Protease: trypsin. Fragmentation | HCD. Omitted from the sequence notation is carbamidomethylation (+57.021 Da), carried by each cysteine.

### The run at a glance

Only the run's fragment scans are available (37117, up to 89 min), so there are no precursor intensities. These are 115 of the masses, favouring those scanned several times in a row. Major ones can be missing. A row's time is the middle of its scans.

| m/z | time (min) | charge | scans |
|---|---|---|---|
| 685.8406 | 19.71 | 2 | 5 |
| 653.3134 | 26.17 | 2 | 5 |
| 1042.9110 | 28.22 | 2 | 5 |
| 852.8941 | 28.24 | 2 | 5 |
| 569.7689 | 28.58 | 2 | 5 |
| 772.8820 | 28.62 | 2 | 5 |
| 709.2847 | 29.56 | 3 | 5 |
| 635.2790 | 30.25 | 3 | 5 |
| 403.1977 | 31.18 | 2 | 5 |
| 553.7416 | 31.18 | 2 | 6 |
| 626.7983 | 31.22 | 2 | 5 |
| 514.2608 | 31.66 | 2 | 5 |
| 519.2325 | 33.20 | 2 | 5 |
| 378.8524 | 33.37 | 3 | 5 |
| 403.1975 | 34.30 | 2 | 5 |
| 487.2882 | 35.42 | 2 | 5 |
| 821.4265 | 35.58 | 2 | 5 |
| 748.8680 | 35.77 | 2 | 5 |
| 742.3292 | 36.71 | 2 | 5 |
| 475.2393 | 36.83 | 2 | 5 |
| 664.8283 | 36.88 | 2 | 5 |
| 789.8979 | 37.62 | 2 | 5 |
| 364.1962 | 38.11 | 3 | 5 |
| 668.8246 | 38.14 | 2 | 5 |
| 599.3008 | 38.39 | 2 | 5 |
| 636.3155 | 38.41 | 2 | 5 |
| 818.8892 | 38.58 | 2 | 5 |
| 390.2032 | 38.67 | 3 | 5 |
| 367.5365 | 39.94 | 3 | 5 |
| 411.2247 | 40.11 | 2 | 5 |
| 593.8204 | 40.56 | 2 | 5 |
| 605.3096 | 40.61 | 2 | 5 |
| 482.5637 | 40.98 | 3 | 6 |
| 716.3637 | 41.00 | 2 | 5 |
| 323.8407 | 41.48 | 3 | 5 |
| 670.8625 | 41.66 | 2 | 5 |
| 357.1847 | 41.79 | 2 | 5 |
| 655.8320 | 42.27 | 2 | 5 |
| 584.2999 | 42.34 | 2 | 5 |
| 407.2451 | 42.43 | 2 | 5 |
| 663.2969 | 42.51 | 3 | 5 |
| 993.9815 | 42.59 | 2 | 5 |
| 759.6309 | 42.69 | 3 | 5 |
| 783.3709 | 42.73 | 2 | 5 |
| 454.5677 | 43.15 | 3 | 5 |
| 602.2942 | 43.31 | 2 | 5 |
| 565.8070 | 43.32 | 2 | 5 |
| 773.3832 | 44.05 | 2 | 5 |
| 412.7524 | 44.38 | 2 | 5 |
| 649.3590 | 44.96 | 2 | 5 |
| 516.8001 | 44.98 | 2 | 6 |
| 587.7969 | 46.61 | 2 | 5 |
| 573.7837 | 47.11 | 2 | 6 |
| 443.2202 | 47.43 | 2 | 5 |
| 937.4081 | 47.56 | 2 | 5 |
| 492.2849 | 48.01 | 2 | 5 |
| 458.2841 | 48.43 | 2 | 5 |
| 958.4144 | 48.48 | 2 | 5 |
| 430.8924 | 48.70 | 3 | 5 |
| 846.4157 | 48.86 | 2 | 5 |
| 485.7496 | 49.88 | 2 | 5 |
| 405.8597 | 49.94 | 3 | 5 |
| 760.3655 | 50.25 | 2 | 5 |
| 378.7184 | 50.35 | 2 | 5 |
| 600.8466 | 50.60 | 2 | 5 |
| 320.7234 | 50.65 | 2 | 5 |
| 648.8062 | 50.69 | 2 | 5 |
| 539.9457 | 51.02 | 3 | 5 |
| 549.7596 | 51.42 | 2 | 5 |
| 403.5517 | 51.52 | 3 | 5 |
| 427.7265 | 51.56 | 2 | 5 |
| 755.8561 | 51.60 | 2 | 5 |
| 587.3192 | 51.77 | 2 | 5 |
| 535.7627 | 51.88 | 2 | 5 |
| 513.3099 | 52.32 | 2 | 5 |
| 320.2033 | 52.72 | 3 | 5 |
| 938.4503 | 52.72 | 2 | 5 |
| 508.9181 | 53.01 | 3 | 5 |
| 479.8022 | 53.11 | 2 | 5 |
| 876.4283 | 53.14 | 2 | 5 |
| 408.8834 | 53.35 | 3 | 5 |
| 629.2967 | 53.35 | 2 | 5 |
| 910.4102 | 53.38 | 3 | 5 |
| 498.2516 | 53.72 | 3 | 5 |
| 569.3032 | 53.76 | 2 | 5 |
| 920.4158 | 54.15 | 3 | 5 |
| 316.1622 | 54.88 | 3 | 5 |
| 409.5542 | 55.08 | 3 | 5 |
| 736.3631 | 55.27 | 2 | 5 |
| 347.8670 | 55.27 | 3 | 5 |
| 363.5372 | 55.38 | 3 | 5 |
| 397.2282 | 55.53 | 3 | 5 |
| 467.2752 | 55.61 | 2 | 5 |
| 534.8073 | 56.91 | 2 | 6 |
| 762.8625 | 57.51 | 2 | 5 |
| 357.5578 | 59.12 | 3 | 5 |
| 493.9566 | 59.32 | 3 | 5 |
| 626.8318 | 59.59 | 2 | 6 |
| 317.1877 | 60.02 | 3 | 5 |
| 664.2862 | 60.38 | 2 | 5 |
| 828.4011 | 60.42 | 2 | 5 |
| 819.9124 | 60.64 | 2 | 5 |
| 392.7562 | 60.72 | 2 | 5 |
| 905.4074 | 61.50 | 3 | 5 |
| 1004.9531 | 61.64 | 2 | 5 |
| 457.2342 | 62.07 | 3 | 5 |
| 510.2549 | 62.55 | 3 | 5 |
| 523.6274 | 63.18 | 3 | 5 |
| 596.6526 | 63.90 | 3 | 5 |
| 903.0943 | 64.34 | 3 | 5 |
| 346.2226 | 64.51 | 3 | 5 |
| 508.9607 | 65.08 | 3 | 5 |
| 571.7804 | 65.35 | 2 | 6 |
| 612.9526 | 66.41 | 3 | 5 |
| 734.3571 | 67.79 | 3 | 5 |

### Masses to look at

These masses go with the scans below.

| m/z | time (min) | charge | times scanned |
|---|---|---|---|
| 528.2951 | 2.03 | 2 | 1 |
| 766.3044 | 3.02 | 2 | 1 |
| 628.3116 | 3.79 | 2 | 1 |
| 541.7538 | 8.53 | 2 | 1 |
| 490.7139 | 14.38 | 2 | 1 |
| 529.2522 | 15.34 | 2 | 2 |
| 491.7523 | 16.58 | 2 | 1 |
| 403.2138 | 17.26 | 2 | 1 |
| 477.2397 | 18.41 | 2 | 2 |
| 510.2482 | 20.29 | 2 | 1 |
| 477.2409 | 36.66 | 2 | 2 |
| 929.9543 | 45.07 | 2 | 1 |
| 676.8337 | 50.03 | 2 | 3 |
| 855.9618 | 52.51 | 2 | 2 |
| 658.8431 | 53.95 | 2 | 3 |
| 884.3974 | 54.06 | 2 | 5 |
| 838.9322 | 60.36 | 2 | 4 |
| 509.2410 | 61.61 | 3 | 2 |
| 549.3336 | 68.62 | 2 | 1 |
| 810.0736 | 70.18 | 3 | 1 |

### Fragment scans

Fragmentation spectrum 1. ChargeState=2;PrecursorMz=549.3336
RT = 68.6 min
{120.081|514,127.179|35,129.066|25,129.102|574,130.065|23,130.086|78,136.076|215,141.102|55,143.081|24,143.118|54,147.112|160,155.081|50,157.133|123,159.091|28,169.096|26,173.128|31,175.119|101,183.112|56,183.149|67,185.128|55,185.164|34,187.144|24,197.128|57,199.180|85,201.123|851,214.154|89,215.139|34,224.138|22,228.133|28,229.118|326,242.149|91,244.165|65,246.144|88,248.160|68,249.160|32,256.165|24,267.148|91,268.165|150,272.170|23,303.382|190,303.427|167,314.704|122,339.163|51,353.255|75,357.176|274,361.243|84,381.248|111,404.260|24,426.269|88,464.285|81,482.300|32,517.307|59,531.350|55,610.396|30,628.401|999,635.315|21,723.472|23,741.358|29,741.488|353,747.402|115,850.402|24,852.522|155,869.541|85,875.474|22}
Fragment matches: 147.112 = y1, 248.160 = y2, 361.243 = y3, 531.350 = y5, 628.401 = y6, 314.704 = y6^2, 741.488 = y7, 869.541 = y8, 229.118 = b2, 357.176 = b3, 129.102 = y1-H2O, 130.086 = y1-NH3, 610.396 = y6-H2O, 723.472 = y7-H2O, 852.522 = y8-NH3, 426.269 = y8-H2O^2, 339.163 = b3-H2O, 201.123 = a2, 155.081 = PG internal, 187.144 = LT-CO internal, 197.128 = LT-H2O internal, 214.154 = LQ-CO internal, 215.139 = LT internal, 242.149 = LQ internal, 268.165 = LPG internal, 381.248 = LPGL internal, 482.300 = PGLLT internal
Peptide call: DLQLPGLLTK - 99%

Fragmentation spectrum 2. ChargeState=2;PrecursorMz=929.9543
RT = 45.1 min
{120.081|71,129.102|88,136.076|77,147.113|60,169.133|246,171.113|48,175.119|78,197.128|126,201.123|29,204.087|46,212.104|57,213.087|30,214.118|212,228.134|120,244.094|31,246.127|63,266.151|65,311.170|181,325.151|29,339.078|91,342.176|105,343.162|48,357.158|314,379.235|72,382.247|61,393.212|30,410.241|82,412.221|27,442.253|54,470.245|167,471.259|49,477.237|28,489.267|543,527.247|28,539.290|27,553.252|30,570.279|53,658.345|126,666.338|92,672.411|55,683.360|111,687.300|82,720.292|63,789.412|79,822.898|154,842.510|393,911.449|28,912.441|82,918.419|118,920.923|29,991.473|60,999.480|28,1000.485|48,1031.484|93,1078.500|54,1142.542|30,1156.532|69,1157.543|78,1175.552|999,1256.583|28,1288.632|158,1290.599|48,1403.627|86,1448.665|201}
Fragment matches: 147.113 = y1, 489.267 = y5, 789.412 = y8, 991.473 = y10, 1078.500 = y11, 1175.552 = y12, 1288.632 = y13, 1448.665 = y14, 822.898 = y16^2, 214.118 = b2, 311.170 = b3, 410.241 = b4, 570.279 = b5, 683.360 = b6, 1156.532 = b11, 129.102 = y1-H2O, 471.259 = y5-H2O, 1157.543 = y12-H2O, 393.212 = b4-NH3, 553.252 = b5-NH3, 666.338 = b6-NH3, 382.247 = a4, 169.133 = PV-CO internal, 197.128 = PV internal, 212.104 = NP internal, 343.162 = PTGS internal, 357.158 = PVC internal, 412.221 = NVPT internal, 470.245 = PVCL internal
Peptide call: VNPVCLPSSDSNVPTGSK picked at isotope +1 - 90%

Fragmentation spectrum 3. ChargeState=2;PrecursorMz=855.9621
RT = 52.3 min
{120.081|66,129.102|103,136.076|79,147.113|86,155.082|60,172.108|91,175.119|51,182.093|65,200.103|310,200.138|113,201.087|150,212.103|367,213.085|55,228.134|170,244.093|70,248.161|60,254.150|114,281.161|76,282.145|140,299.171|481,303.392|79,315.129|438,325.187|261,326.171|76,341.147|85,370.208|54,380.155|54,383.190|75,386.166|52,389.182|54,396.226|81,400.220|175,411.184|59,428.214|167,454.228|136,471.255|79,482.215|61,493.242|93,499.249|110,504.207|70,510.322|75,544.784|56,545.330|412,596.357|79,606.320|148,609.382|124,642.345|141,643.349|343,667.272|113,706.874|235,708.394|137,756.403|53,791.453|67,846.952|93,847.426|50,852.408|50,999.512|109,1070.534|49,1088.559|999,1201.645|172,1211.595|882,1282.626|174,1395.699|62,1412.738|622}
Fragment matches: 147.113 = y1, 1088.559 = y10, 544.784 = y10^2, 1201.645 = y11, 1412.738 = y13, 706.874 = y13^2, 756.403 = y14^2, 200.103 = b2, 299.171 = b3, 396.226 = b4, 129.102 = y1-H2O, 182.093 = b2-H2O, 281.161 = b3-H2O, 282.145 = b3-NH3, 493.242 = b5-NH3, 606.320 = b6-NH3, 172.108 = a2, 846.952 = p-H2O^2, 325.187 = PNL internal, 386.166 = PNSS internal
Peptide call: QAVPNLPNSSVENTLK - 90%
Probably mixed in: AENLAPDYQYPSITK, charge 2, m/z 855.43; its peaks: 201.087 = b2, 248.161 = y2, 315.129 = b3, 428.214 = b4, 499.249 = b5, 545.330 = y5, 708.394 = y6, 999.512 = y8, 1211.595 = y10, 1282.626 = y11

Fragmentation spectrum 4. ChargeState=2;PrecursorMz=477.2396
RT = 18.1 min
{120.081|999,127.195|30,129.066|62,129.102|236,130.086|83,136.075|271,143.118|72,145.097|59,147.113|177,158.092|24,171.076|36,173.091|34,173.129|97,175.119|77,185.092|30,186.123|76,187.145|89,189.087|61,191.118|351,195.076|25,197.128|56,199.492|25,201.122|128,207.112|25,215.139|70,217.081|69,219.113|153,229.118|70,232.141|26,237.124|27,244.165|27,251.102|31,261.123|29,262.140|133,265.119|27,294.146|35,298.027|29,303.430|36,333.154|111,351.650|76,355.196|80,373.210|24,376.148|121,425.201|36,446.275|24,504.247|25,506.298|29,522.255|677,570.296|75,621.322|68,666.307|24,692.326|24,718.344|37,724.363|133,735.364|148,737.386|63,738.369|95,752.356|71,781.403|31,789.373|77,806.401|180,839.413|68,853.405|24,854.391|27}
Fragment matches: 147.113 = y1, 262.140 = y2, 425.201 = y3, 522.255 = y4, 621.322 = y5, 735.364 = y6, 806.401 = y7, 219.113 = b2, 333.154 = b3, 129.102 = y1-H2O, 130.086 = y1-NH3, 504.247 = y4-H2O, 718.344 = y6-NH3, 789.373 = y7-NH3, 191.118 = a2, 197.128 = VP internal, 261.123 = PY internal, 376.148 = PYD internal, 120.081 = imm(F), 136.075 = imm(Y)
Peptide call: FANVPYDK - 99%

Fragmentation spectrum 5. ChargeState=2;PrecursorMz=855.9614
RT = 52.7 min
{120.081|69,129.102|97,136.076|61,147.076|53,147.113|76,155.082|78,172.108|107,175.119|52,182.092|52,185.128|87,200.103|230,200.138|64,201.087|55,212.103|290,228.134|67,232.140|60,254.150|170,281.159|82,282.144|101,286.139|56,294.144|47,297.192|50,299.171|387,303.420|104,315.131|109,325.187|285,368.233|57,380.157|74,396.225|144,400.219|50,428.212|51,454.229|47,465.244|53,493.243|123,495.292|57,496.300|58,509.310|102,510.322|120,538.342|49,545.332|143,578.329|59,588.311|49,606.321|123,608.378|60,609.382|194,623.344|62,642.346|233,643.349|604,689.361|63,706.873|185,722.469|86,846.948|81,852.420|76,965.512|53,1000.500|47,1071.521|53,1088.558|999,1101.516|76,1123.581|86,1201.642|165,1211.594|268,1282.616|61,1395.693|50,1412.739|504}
Same precursor as scan 3 and at about the same time. The peaks in common include that scan's b2, b3, b4, y1, y10, y11, y13 and y13^2.
Fragment matches: 147.113 = y1, 1088.558 = y10, 1201.642 = y11, 1412.739 = y13, 706.873 = y13^2, 200.103 = b2, 299.171 = b3, 396.225 = b4, 129.102 = y1-H2O, 182.092 = b2-H2O, 281.159 = b3-H2O, 282.144 = b3-NH3, 493.243 = b5-NH3, 606.321 = b6-NH3, 172.108 = a2, 846.948 = p-H2O^2, 200.138 = NL-CO internal, 212.103 = PN internal, 228.134 = NL internal, 325.187 = PNL internal
Peptide call: QAVPNLPNSSVENTLK - 90%
Probably mixed in: AENLAPDYQYPSITK, charge 2, m/z 855.43; its peaks: 201.087 = b2, 315.131 = b3, 428.212 = b4, 545.332 = y5, 1211.594 = y10

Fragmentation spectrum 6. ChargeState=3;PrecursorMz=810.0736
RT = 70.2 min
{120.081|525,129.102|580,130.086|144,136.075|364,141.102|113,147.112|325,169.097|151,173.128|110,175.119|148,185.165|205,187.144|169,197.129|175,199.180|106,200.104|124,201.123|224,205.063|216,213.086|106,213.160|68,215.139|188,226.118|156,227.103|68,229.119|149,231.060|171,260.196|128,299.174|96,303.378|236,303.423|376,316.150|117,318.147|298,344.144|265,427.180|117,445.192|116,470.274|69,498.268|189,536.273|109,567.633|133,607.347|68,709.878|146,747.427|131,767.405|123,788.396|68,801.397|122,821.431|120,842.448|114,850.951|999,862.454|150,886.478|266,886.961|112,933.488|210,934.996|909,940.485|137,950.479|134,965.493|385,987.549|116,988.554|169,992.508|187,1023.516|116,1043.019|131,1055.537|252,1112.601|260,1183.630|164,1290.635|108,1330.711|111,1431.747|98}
Fragment matches: 175.119 = y1, 747.427 = y7, 862.454 = y8, 1112.601 = y10, 1183.630 = y11, 1330.711 = y12, 1431.747 = y13, 850.951 = y16^2, 886.478 = y17^2, 934.996 = y18^2, 992.508 = y19^2, 1043.019 = y20^2, 231.060 = b2, 344.144 = b3, 445.192 = b4, 842.448 = y16-NH3^2, 427.180 = b4-H2O, 316.150 = a3, 120.081 = imm(F)
Peptide call: DDLTDPAPATTFAHLDATTVLSR - 99%

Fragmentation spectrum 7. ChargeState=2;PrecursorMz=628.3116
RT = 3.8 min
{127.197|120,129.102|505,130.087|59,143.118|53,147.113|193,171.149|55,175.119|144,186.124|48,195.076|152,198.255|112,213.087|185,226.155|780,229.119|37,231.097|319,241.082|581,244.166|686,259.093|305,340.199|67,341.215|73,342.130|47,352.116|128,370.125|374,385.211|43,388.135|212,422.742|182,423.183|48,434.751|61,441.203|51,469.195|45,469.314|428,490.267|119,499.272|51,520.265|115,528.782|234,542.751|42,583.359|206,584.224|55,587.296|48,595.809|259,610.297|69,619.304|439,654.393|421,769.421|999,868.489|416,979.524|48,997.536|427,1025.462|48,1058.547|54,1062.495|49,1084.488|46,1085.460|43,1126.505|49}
Fragment matches: 147.113 = y1, 244.166 = y2, 469.314 = y4, 583.359 = y5, 654.393 = y6, 769.421 = y7, 385.211 = y7^2, 868.489 = y8, 434.751 = y8^2, 997.536 = y9, 499.272 = y9^2, 259.093 = b2, 388.135 = b3, 129.102 = y1-H2O, 130.087 = y1-NH3, 226.155 = y2-H2O, 979.524 = y9-H2O, 490.267 = y9-H2O^2, 241.082 = b2-H2O, 370.125 = b3-H2O, 469.195 = b4-H2O, 584.224 = b5-H2O, 231.097 = a2, 619.304 = p-H2O^2, 229.119 = EV internal, 340.199 = NPK internal
Peptide call: EEEVDANPKPK - 99%

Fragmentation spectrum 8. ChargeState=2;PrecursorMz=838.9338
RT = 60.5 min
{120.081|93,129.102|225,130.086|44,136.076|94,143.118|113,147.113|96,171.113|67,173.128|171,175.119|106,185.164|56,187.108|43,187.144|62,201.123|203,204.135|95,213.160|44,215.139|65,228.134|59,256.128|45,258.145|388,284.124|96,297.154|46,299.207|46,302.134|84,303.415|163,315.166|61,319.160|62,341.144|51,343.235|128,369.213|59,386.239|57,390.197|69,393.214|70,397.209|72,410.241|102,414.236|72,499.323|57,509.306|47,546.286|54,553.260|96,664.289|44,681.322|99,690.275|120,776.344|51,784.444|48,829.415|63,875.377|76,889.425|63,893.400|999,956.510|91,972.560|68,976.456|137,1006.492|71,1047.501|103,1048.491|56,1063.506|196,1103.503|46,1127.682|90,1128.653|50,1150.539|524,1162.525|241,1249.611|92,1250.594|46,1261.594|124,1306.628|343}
Fragment matches: 147.113 = y1, 204.135 = y2, 319.160 = y3, 390.197 = y4, 553.260 = y5, 681.322 = y6, 893.400 = y8, 1006.492 = y9, 1063.506 = y10, 1150.539 = y11, 1249.611 = y12, 1306.628 = y13, 201.123 = b2, 258.145 = b3, 129.102 = y1-H2O, 130.086 = y1-NH3, 187.108 = y2-NH3, 302.134 = y3-NH3, 664.289 = y6-NH3, 410.241 = b5-H2O, 509.306 = b6-H2O, 173.128 = a2, 143.118 = LG-CO internal, 171.113 = LG internal, 228.134 = GIG internal, 341.144 = PDQ internal, 690.275 = PDQYAD internal, 136.076 = imm(Y)
Peptide call: SLGIGVSGIPDQYADGK - 90%

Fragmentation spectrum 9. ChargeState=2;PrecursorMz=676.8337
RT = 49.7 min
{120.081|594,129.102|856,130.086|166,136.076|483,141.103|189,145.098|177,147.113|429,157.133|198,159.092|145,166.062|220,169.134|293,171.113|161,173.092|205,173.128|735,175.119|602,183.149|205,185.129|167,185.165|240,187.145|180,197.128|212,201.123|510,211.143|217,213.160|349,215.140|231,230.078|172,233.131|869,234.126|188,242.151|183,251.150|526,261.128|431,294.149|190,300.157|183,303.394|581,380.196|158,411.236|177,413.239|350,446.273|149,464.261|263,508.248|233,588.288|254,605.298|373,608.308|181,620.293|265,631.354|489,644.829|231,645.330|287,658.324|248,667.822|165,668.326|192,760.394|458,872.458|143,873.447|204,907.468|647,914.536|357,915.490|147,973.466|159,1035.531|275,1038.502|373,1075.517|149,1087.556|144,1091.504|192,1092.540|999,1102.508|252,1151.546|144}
Fragment matches: 175.119 = y1, 446.273 = y4, 631.354 = y6, 760.394 = y7, 907.468 = y8, 1035.531 = y9, 1092.540 = y10, 261.128 = b2, 1075.517 = y10-NH3, 197.128 = b2-CH4SO, 658.324 = b6-CH4SO, 233.131 = a2, 667.822 = p-H2O^2, 668.326 = p-NH3^2, 120.081 = imm(F)
Peptide call: M[Oxidation]LGQFEGQLGTR - 99%

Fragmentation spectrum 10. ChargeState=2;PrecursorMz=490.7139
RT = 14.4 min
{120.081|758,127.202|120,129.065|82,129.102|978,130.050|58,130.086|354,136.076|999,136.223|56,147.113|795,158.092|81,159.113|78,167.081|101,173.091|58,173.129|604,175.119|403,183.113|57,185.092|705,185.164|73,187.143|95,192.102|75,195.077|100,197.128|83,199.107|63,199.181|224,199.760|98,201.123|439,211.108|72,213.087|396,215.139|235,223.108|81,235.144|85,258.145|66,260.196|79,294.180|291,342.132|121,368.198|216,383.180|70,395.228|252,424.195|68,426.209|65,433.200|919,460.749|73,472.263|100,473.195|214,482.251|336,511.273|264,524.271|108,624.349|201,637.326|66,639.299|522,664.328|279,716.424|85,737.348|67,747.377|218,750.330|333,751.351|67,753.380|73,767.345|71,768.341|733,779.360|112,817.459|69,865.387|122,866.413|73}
Fragment matches: 147.113 = y1, 294.180 = y2, 395.228 = y3, 524.271 = y4, 639.299 = y5, 768.341 = y6, 865.387 = y7, 433.200 = y7^2, 213.087 = b2, 342.132 = b3, 129.102 = y1-H2O, 130.086 = y1-NH3, 750.330 = y6-H2O, 424.195 = y7-H2O^2, 195.077 = b2-H2O, 185.092 = a2, 120.081 = imm(F)
Peptide call: DPEDETFK - 99%

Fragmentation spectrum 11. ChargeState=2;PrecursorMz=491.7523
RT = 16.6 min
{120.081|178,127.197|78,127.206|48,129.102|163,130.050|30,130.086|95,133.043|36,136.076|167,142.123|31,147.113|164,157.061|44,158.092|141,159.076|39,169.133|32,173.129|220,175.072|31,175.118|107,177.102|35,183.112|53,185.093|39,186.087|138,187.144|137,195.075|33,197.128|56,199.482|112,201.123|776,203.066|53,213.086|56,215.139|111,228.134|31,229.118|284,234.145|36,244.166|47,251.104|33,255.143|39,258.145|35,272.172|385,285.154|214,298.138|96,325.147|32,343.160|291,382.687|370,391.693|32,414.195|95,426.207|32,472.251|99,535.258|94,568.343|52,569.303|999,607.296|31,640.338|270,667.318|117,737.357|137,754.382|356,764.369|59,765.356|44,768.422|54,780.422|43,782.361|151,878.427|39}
Fragment matches: 175.118 = y1, 272.172 = y2, 472.251 = y4, 569.303 = y5, 285.154 = y5^2, 640.338 = y6, 754.382 = y7, 229.118 = b2, 343.160 = b3, 414.195 = b4, 158.092 = y1-NH3, 255.143 = y2-NH3, 737.357 = y7-NH3, 325.147 = b3-H2O, 201.123 = a2, 186.087 = NA internal, 228.134 = LN internal, 298.138 = PAE internal
Peptide call: DLNAPAEPR - 99%

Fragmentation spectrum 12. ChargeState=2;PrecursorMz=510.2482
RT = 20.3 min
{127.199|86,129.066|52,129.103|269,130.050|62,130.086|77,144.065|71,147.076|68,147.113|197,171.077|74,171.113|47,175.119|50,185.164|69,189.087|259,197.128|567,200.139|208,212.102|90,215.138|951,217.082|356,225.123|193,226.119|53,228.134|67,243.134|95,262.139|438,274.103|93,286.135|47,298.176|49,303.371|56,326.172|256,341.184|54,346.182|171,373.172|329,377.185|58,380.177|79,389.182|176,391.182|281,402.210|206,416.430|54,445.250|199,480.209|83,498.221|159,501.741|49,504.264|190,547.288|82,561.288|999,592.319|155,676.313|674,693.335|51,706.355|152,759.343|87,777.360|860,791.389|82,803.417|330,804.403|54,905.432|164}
Fragment matches: 147.113 = y1, 262.139 = y2, 391.182 = y3, 504.264 = y4, 561.288 = y5, 676.313 = y6, 777.360 = y7, 389.182 = y7^2, 243.134 = b2, 129.103 = y1-H2O, 130.086 = y1-NH3, 373.172 = y3-H2O, 759.343 = y7-H2O, 380.177 = y7-H2O^2, 225.123 = b2-H2O, 326.172 = b3-H2O, 498.221 = b5-H2O, 215.138 = a2, 171.113 = GL internal, 189.087 = TD-CO internal, 217.082 = TD internal, 274.103 = TDG internal
Peptide call: ELTDGLEDK - 99%

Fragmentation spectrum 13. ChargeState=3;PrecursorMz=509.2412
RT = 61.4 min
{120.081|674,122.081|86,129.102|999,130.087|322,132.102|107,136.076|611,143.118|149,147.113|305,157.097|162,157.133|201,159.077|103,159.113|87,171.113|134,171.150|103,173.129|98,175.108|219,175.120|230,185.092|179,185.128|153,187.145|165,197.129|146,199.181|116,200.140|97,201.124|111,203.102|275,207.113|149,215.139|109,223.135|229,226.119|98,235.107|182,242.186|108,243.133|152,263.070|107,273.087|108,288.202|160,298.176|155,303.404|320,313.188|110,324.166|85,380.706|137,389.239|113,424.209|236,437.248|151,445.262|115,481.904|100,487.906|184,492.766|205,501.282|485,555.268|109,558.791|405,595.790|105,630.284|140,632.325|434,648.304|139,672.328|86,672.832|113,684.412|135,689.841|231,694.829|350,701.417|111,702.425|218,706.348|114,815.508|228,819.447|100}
Fragment matches: 175.120 = y1, 445.262 = y3, 223.135 = y3^2, 324.166 = y5^2, 380.706 = y6^2, 437.248 = y7^2, 501.282 = y8^2, 558.791 = y9^2, 632.325 = y10^2, 689.841 = y11^2, 263.070 = b2, 492.766 = y8-NH3^2, 487.906 = p-CH4SO^3, 120.081 = imm(F)
Peptide call: M[Oxidation]DFDQLISDNRR - 99%

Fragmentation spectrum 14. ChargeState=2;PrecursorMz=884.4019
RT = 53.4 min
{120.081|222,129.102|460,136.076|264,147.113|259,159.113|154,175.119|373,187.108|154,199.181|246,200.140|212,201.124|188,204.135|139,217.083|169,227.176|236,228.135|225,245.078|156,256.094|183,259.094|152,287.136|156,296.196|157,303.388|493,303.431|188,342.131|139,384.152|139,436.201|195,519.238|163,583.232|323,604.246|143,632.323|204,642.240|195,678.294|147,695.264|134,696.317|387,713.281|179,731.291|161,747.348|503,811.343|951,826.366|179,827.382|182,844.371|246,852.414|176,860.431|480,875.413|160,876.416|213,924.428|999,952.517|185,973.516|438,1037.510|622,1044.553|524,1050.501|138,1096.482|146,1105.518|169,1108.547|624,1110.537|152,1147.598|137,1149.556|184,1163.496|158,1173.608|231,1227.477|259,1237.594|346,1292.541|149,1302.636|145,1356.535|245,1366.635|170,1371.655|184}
Fragment matches: 175.119 = y1, 436.201 = y3, 583.232 = y4, 696.317 = y5, 811.343 = y6, 924.428 = y7, 1037.510 = y8, 1108.547 = y9, 1237.594 = y10, 1366.635 = y11, 287.136 = b4, 731.291 = b8, 844.371 = b9, 519.238 = y4-CH4SO, 632.323 = y5-CH4SO, 747.348 = y6-CH4SO, 860.431 = y7-CH4SO, 973.516 = y8-CH4SO, 1044.553 = y9-CH4SO, 1302.636 = y11-CH4SO, 384.152 = b5-H2O, 642.240 = b7-H2O, 713.281 = b8-H2O, 826.366 = b9-H2O
Peptide call: GAGTDEEALIDIM[Oxidation]CTR - 99%

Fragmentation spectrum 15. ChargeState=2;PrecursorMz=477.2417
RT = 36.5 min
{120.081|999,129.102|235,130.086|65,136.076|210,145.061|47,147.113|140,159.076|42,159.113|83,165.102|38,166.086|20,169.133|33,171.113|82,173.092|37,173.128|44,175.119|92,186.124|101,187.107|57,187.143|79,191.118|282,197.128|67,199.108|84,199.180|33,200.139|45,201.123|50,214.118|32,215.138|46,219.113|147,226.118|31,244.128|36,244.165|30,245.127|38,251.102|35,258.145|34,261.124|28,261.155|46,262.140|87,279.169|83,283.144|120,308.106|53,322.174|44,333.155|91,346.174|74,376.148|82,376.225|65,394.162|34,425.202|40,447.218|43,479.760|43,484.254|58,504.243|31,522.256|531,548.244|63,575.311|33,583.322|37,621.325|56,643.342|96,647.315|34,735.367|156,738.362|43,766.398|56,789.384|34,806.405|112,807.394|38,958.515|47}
The same precursor as scan 4, but 18 min later. Recurring here: scan 4's b3, y1, y2, y3, y4, y5, y6 and y7.
Fragment matches: 147.113 = y1, 262.140 = y2, 425.202 = y3, 522.256 = y4, 621.325 = y5, 735.367 = y6, 806.405 = y7, 219.113 = b2, 333.155 = b3, 129.102 = y1-H2O, 130.086 = y1-NH3, 244.128 = y2-H2O, 504.243 = y4-H2O, 789.384 = y7-NH3, 191.118 = a2, 169.133 = VP-CO internal, 186.124 = NV-CO internal, 197.128 = VP internal, 214.118 = NV internal, 261.124 = PY internal, 376.148 = PYD internal, 120.081 = imm(F), 136.076 = imm(Y)
Peptide call: FANVPYDK - 99%

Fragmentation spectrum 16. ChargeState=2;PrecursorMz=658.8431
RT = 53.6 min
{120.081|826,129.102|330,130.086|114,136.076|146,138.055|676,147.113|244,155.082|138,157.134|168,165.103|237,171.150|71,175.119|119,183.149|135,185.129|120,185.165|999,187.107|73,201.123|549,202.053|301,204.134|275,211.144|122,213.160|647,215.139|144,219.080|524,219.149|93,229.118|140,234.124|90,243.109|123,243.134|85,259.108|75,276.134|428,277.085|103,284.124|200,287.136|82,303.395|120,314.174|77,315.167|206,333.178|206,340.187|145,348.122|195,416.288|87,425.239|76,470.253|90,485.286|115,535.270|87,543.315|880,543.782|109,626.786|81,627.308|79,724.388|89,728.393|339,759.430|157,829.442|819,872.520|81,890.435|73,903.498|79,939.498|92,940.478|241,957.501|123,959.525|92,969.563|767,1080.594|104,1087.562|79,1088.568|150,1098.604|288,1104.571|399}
Fragment matches: 147.113 = y1, 416.288 = y4, 759.430 = y7, 872.520 = y8, 969.563 = y9, 485.286 = y9^2, 1098.604 = y10, 219.080 = b2, 348.122 = b3, 129.102 = y1-H2O, 130.086 = y1-NH3, 1080.594 = y10-H2O, 155.082 = b2-CH4SO, 284.124 = b3-CH4SO
Peptide call: AM[Oxidation]EPLVDEGLVK - 99%
Probably mixed in: LVFQTGQPIEGK, charge 2, m/z 658.87; its peaks: 204.134 = y2, 213.160 = b2, 333.178 = y3, 543.315 = y5, 728.393 = y7, 829.442 = y8, 957.501 = y9, 1104.571 = y10

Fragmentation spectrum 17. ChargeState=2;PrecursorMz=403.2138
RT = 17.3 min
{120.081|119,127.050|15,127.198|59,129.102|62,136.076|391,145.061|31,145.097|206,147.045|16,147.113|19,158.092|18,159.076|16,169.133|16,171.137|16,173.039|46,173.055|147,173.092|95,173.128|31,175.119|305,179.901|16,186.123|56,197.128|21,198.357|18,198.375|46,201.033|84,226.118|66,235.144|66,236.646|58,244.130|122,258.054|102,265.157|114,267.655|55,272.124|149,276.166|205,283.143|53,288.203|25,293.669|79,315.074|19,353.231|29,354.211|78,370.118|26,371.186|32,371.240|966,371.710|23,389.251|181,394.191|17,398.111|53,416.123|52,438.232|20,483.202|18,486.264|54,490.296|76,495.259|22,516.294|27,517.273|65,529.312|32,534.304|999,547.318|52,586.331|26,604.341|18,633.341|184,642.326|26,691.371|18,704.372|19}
Fragment matches: no assignments
Peptide call: none found

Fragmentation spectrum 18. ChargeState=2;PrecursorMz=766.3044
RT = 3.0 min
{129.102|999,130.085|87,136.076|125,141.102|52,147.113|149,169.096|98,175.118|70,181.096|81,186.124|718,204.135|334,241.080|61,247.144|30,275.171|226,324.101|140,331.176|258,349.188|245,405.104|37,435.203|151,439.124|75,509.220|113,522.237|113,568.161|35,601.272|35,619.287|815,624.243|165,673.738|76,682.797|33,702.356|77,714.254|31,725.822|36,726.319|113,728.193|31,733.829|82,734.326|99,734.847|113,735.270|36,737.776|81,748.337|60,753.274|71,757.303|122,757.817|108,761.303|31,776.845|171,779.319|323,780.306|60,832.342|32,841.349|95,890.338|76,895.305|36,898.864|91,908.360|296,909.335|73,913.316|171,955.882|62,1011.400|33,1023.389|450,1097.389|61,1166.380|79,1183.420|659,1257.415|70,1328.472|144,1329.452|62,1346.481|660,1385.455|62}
Fragment matches: 147.113 = y1, 204.135 = y2, 275.171 = y3, 435.203 = y4, 522.237 = y5, 619.287 = y6, 779.319 = y7, 908.360 = y8, 1023.389 = y9, 1183.420 = y10, 1346.481 = y11, 673.738 = y11^2, 186.124 = b2, 349.188 = b3, 509.220 = b4, 624.243 = b5, 913.316 = b7, 1328.472 = b11, 129.102 = y1-H2O, 130.085 = y1-NH3, 601.272 = y6-H2O, 761.303 = y7-H2O, 1329.452 = y11-NH3, 169.096 = b2-NH3, 331.176 = b3-H2O, 735.270 = b6-H2O, 895.305 = b7-H2O, 757.303 = p-H2O^2, 324.101 = YC internal, 136.076 = imm(Y)
Peptide call: GKYCDECPSCAGK - 99%

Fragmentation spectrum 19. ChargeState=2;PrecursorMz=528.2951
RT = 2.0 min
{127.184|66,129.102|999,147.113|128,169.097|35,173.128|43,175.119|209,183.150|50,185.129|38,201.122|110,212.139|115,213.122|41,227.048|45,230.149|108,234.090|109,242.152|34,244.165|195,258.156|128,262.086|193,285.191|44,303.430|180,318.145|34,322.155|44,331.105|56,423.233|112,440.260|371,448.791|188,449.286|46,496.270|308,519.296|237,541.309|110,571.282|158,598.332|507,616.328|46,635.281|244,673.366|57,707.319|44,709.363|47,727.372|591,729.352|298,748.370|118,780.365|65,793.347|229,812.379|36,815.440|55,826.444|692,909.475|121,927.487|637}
Fragment matches: 175.119 = y1, 440.260 = y4, 541.309 = y5, 598.332 = y6, 727.372 = y7, 826.444 = y8, 927.487 = y9, 230.149 = b2, 616.328 = b6, 423.233 = y4-NH3, 709.363 = y7-H2O, 909.475 = y9-H2O, 212.139 = b2-H2O, 213.122 = b2-NH3, 519.296 = p-H2O^2, 169.097 = PA internal, 173.128 = TV-CO internal, 201.122 = TV internal
Peptide call: KTVEGTPPAR - 99%

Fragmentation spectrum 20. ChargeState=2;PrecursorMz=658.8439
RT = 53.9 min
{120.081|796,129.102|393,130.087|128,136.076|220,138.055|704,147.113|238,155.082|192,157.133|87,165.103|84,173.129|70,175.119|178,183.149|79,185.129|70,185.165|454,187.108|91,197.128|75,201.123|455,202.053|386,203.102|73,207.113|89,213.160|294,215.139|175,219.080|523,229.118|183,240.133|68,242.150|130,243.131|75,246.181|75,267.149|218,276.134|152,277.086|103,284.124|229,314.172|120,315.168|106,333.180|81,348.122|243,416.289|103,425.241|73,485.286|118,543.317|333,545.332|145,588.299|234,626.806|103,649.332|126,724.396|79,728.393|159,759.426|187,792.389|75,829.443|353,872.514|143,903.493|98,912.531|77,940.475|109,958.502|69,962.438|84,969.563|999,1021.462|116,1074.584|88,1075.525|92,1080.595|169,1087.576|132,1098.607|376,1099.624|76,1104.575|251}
The same precursor as scan 16 and at about the same time. The peaks in common include that scan's b3, y1, y4, y7, y8, y9, y9^2 and y10.
Fragment matches: 147.113 = y1, 246.181 = y2, 416.289 = y4, 545.332 = y5, 759.426 = y7, 872.514 = y8, 969.563 = y9, 485.286 = y9^2, 1098.607 = y10, 219.080 = b2, 348.122 = b3, 129.102 = y1-H2O, 130.087 = y1-NH3, 1080.595 = y10-H2O, 155.082 = b2-CH4SO, 284.124 = b3-CH4SO, 425.241 = PLVD internal
Peptide call: AM[Oxidation]EPLVDEGLVK - 99%
Probably mixed in: LVFQTGQPIEGK, charge 2, m/z 658.87; its peaks: 213.160 = b2, 333.180 = y3, 543.317 = y5, 728.393 = y7, 829.443 = y8, 1104.575 = y10

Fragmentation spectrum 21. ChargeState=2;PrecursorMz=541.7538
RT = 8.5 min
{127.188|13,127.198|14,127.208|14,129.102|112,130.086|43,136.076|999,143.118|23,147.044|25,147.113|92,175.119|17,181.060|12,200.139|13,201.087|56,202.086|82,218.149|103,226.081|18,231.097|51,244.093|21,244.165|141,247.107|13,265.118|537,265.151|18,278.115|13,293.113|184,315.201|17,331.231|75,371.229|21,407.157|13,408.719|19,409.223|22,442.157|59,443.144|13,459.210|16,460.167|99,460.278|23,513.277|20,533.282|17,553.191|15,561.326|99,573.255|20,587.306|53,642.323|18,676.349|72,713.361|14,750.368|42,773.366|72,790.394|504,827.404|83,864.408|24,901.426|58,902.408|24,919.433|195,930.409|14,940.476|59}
Fragment matches: 147.113 = y1, 218.149 = y2, 331.231 = y3, 460.278 = y4, 561.326 = y5, 676.349 = y6, 790.394 = y7, 919.433 = y8, 293.113 = b2, 407.157 = b3, 129.102 = y1-H2O, 130.086 = y1-NH3, 200.139 = y2-H2O, 773.366 = y7-NH3, 901.426 = y8-H2O, 902.408 = y8-NH3, 265.118 = a2, 226.081 = EN-H2O internal, 231.097 = TE internal, 244.093 = EN internal, 459.210 = DTEI internal, 460.167 = ENDT internal, 136.076 = imm(Y)
Peptide call: YENDTEIAK - 99%

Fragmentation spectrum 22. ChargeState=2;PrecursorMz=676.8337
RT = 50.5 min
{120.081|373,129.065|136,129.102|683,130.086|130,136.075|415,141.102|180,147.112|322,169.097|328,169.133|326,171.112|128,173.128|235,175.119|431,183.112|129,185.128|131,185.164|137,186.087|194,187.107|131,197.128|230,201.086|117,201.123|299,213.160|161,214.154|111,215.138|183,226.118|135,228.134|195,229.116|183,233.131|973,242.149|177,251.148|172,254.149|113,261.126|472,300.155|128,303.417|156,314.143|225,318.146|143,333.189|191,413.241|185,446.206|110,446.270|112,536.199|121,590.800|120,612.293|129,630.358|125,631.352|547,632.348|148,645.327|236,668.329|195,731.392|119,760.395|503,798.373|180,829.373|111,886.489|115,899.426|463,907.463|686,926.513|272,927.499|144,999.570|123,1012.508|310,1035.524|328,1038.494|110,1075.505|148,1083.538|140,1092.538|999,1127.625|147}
Same precursor as scan 9. Recurring here: that scan's b2, y1, y4, y6, y7, y8, y9 and y10.
Fragment matches: 175.119 = y1, 333.189 = y3, 446.270 = y4, 631.352 = y6, 760.395 = y7, 907.463 = y8, 1035.524 = y9, 1092.538 = y10, 261.126 = b2, 318.146 = b3, 446.206 = b4, 1075.505 = y10-NH3, 197.128 = b2-CH4SO, 254.149 = b3-CH4SO, 233.131 = a2, 120.081 = imm(F)
Peptide call: M[Oxidation]LGQFEGQLGTR - 99%

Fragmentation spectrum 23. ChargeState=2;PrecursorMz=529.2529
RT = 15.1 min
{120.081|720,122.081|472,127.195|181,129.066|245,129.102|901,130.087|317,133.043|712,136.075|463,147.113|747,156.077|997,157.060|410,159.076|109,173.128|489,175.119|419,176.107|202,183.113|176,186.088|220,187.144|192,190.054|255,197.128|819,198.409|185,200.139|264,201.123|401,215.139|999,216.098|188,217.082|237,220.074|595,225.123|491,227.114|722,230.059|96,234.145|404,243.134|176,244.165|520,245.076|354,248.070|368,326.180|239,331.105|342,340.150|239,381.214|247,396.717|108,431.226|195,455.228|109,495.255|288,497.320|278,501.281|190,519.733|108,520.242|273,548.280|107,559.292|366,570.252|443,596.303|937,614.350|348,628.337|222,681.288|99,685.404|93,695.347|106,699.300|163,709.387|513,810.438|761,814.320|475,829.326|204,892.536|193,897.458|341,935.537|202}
Fragment matches: 147.113 = y1, 234.145 = y2, 381.214 = y3, 495.255 = y4, 596.303 = y5, 709.387 = y6, 810.438 = y7, 897.458 = y8, 248.070 = b2, 129.102 = y1-H2O, 130.087 = y1-NH3, 396.717 = y7-H2O^2, 230.059 = b2-H2O, 331.105 = b3-H2O, 133.043 = a1, 220.074 = a2, 520.242 = p-H2O^2, 120.081 = imm(F)
Peptide call: CSTLTNFSK - 99%

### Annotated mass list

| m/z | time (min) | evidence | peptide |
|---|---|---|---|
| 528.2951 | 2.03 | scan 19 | KTVEGTPPAR |
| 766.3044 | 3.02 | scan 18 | GKYCDECPSCAGK |
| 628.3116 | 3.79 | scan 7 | EEEVDANPKPK |
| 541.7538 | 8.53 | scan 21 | YENDTEIAK |
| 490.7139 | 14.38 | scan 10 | DPEDETFK |
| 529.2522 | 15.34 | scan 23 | CSTLTNFSK |
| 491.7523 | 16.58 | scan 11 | DLNAPAEPR |
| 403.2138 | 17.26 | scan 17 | unknown |
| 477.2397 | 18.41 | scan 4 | FANVPYDK |
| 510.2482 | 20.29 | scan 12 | ELTDGLEDK |
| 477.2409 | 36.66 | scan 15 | FANVPYDK |
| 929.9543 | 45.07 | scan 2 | VNPVCLPSSDSNVPTGSK picked at isotope +1 |
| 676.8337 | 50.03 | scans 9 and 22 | M[Oxidation]LGQFEGQLGTR |
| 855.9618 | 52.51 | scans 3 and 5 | QAVPNLPNSSVENTLK |
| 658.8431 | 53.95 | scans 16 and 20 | AM[Oxidation]EPLVDEGLVK |
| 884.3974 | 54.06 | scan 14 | GAGTDEEALIDIM[Oxidation]CTR |
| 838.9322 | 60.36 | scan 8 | SLGIGVSGIPDQYADGK |
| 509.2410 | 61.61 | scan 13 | M[Oxidation]DFDQLISDNRR |
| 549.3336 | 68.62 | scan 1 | DLQLPGLLTK |
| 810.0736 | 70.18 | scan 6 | DDLTDPAPATTFAHLDATTVLSR |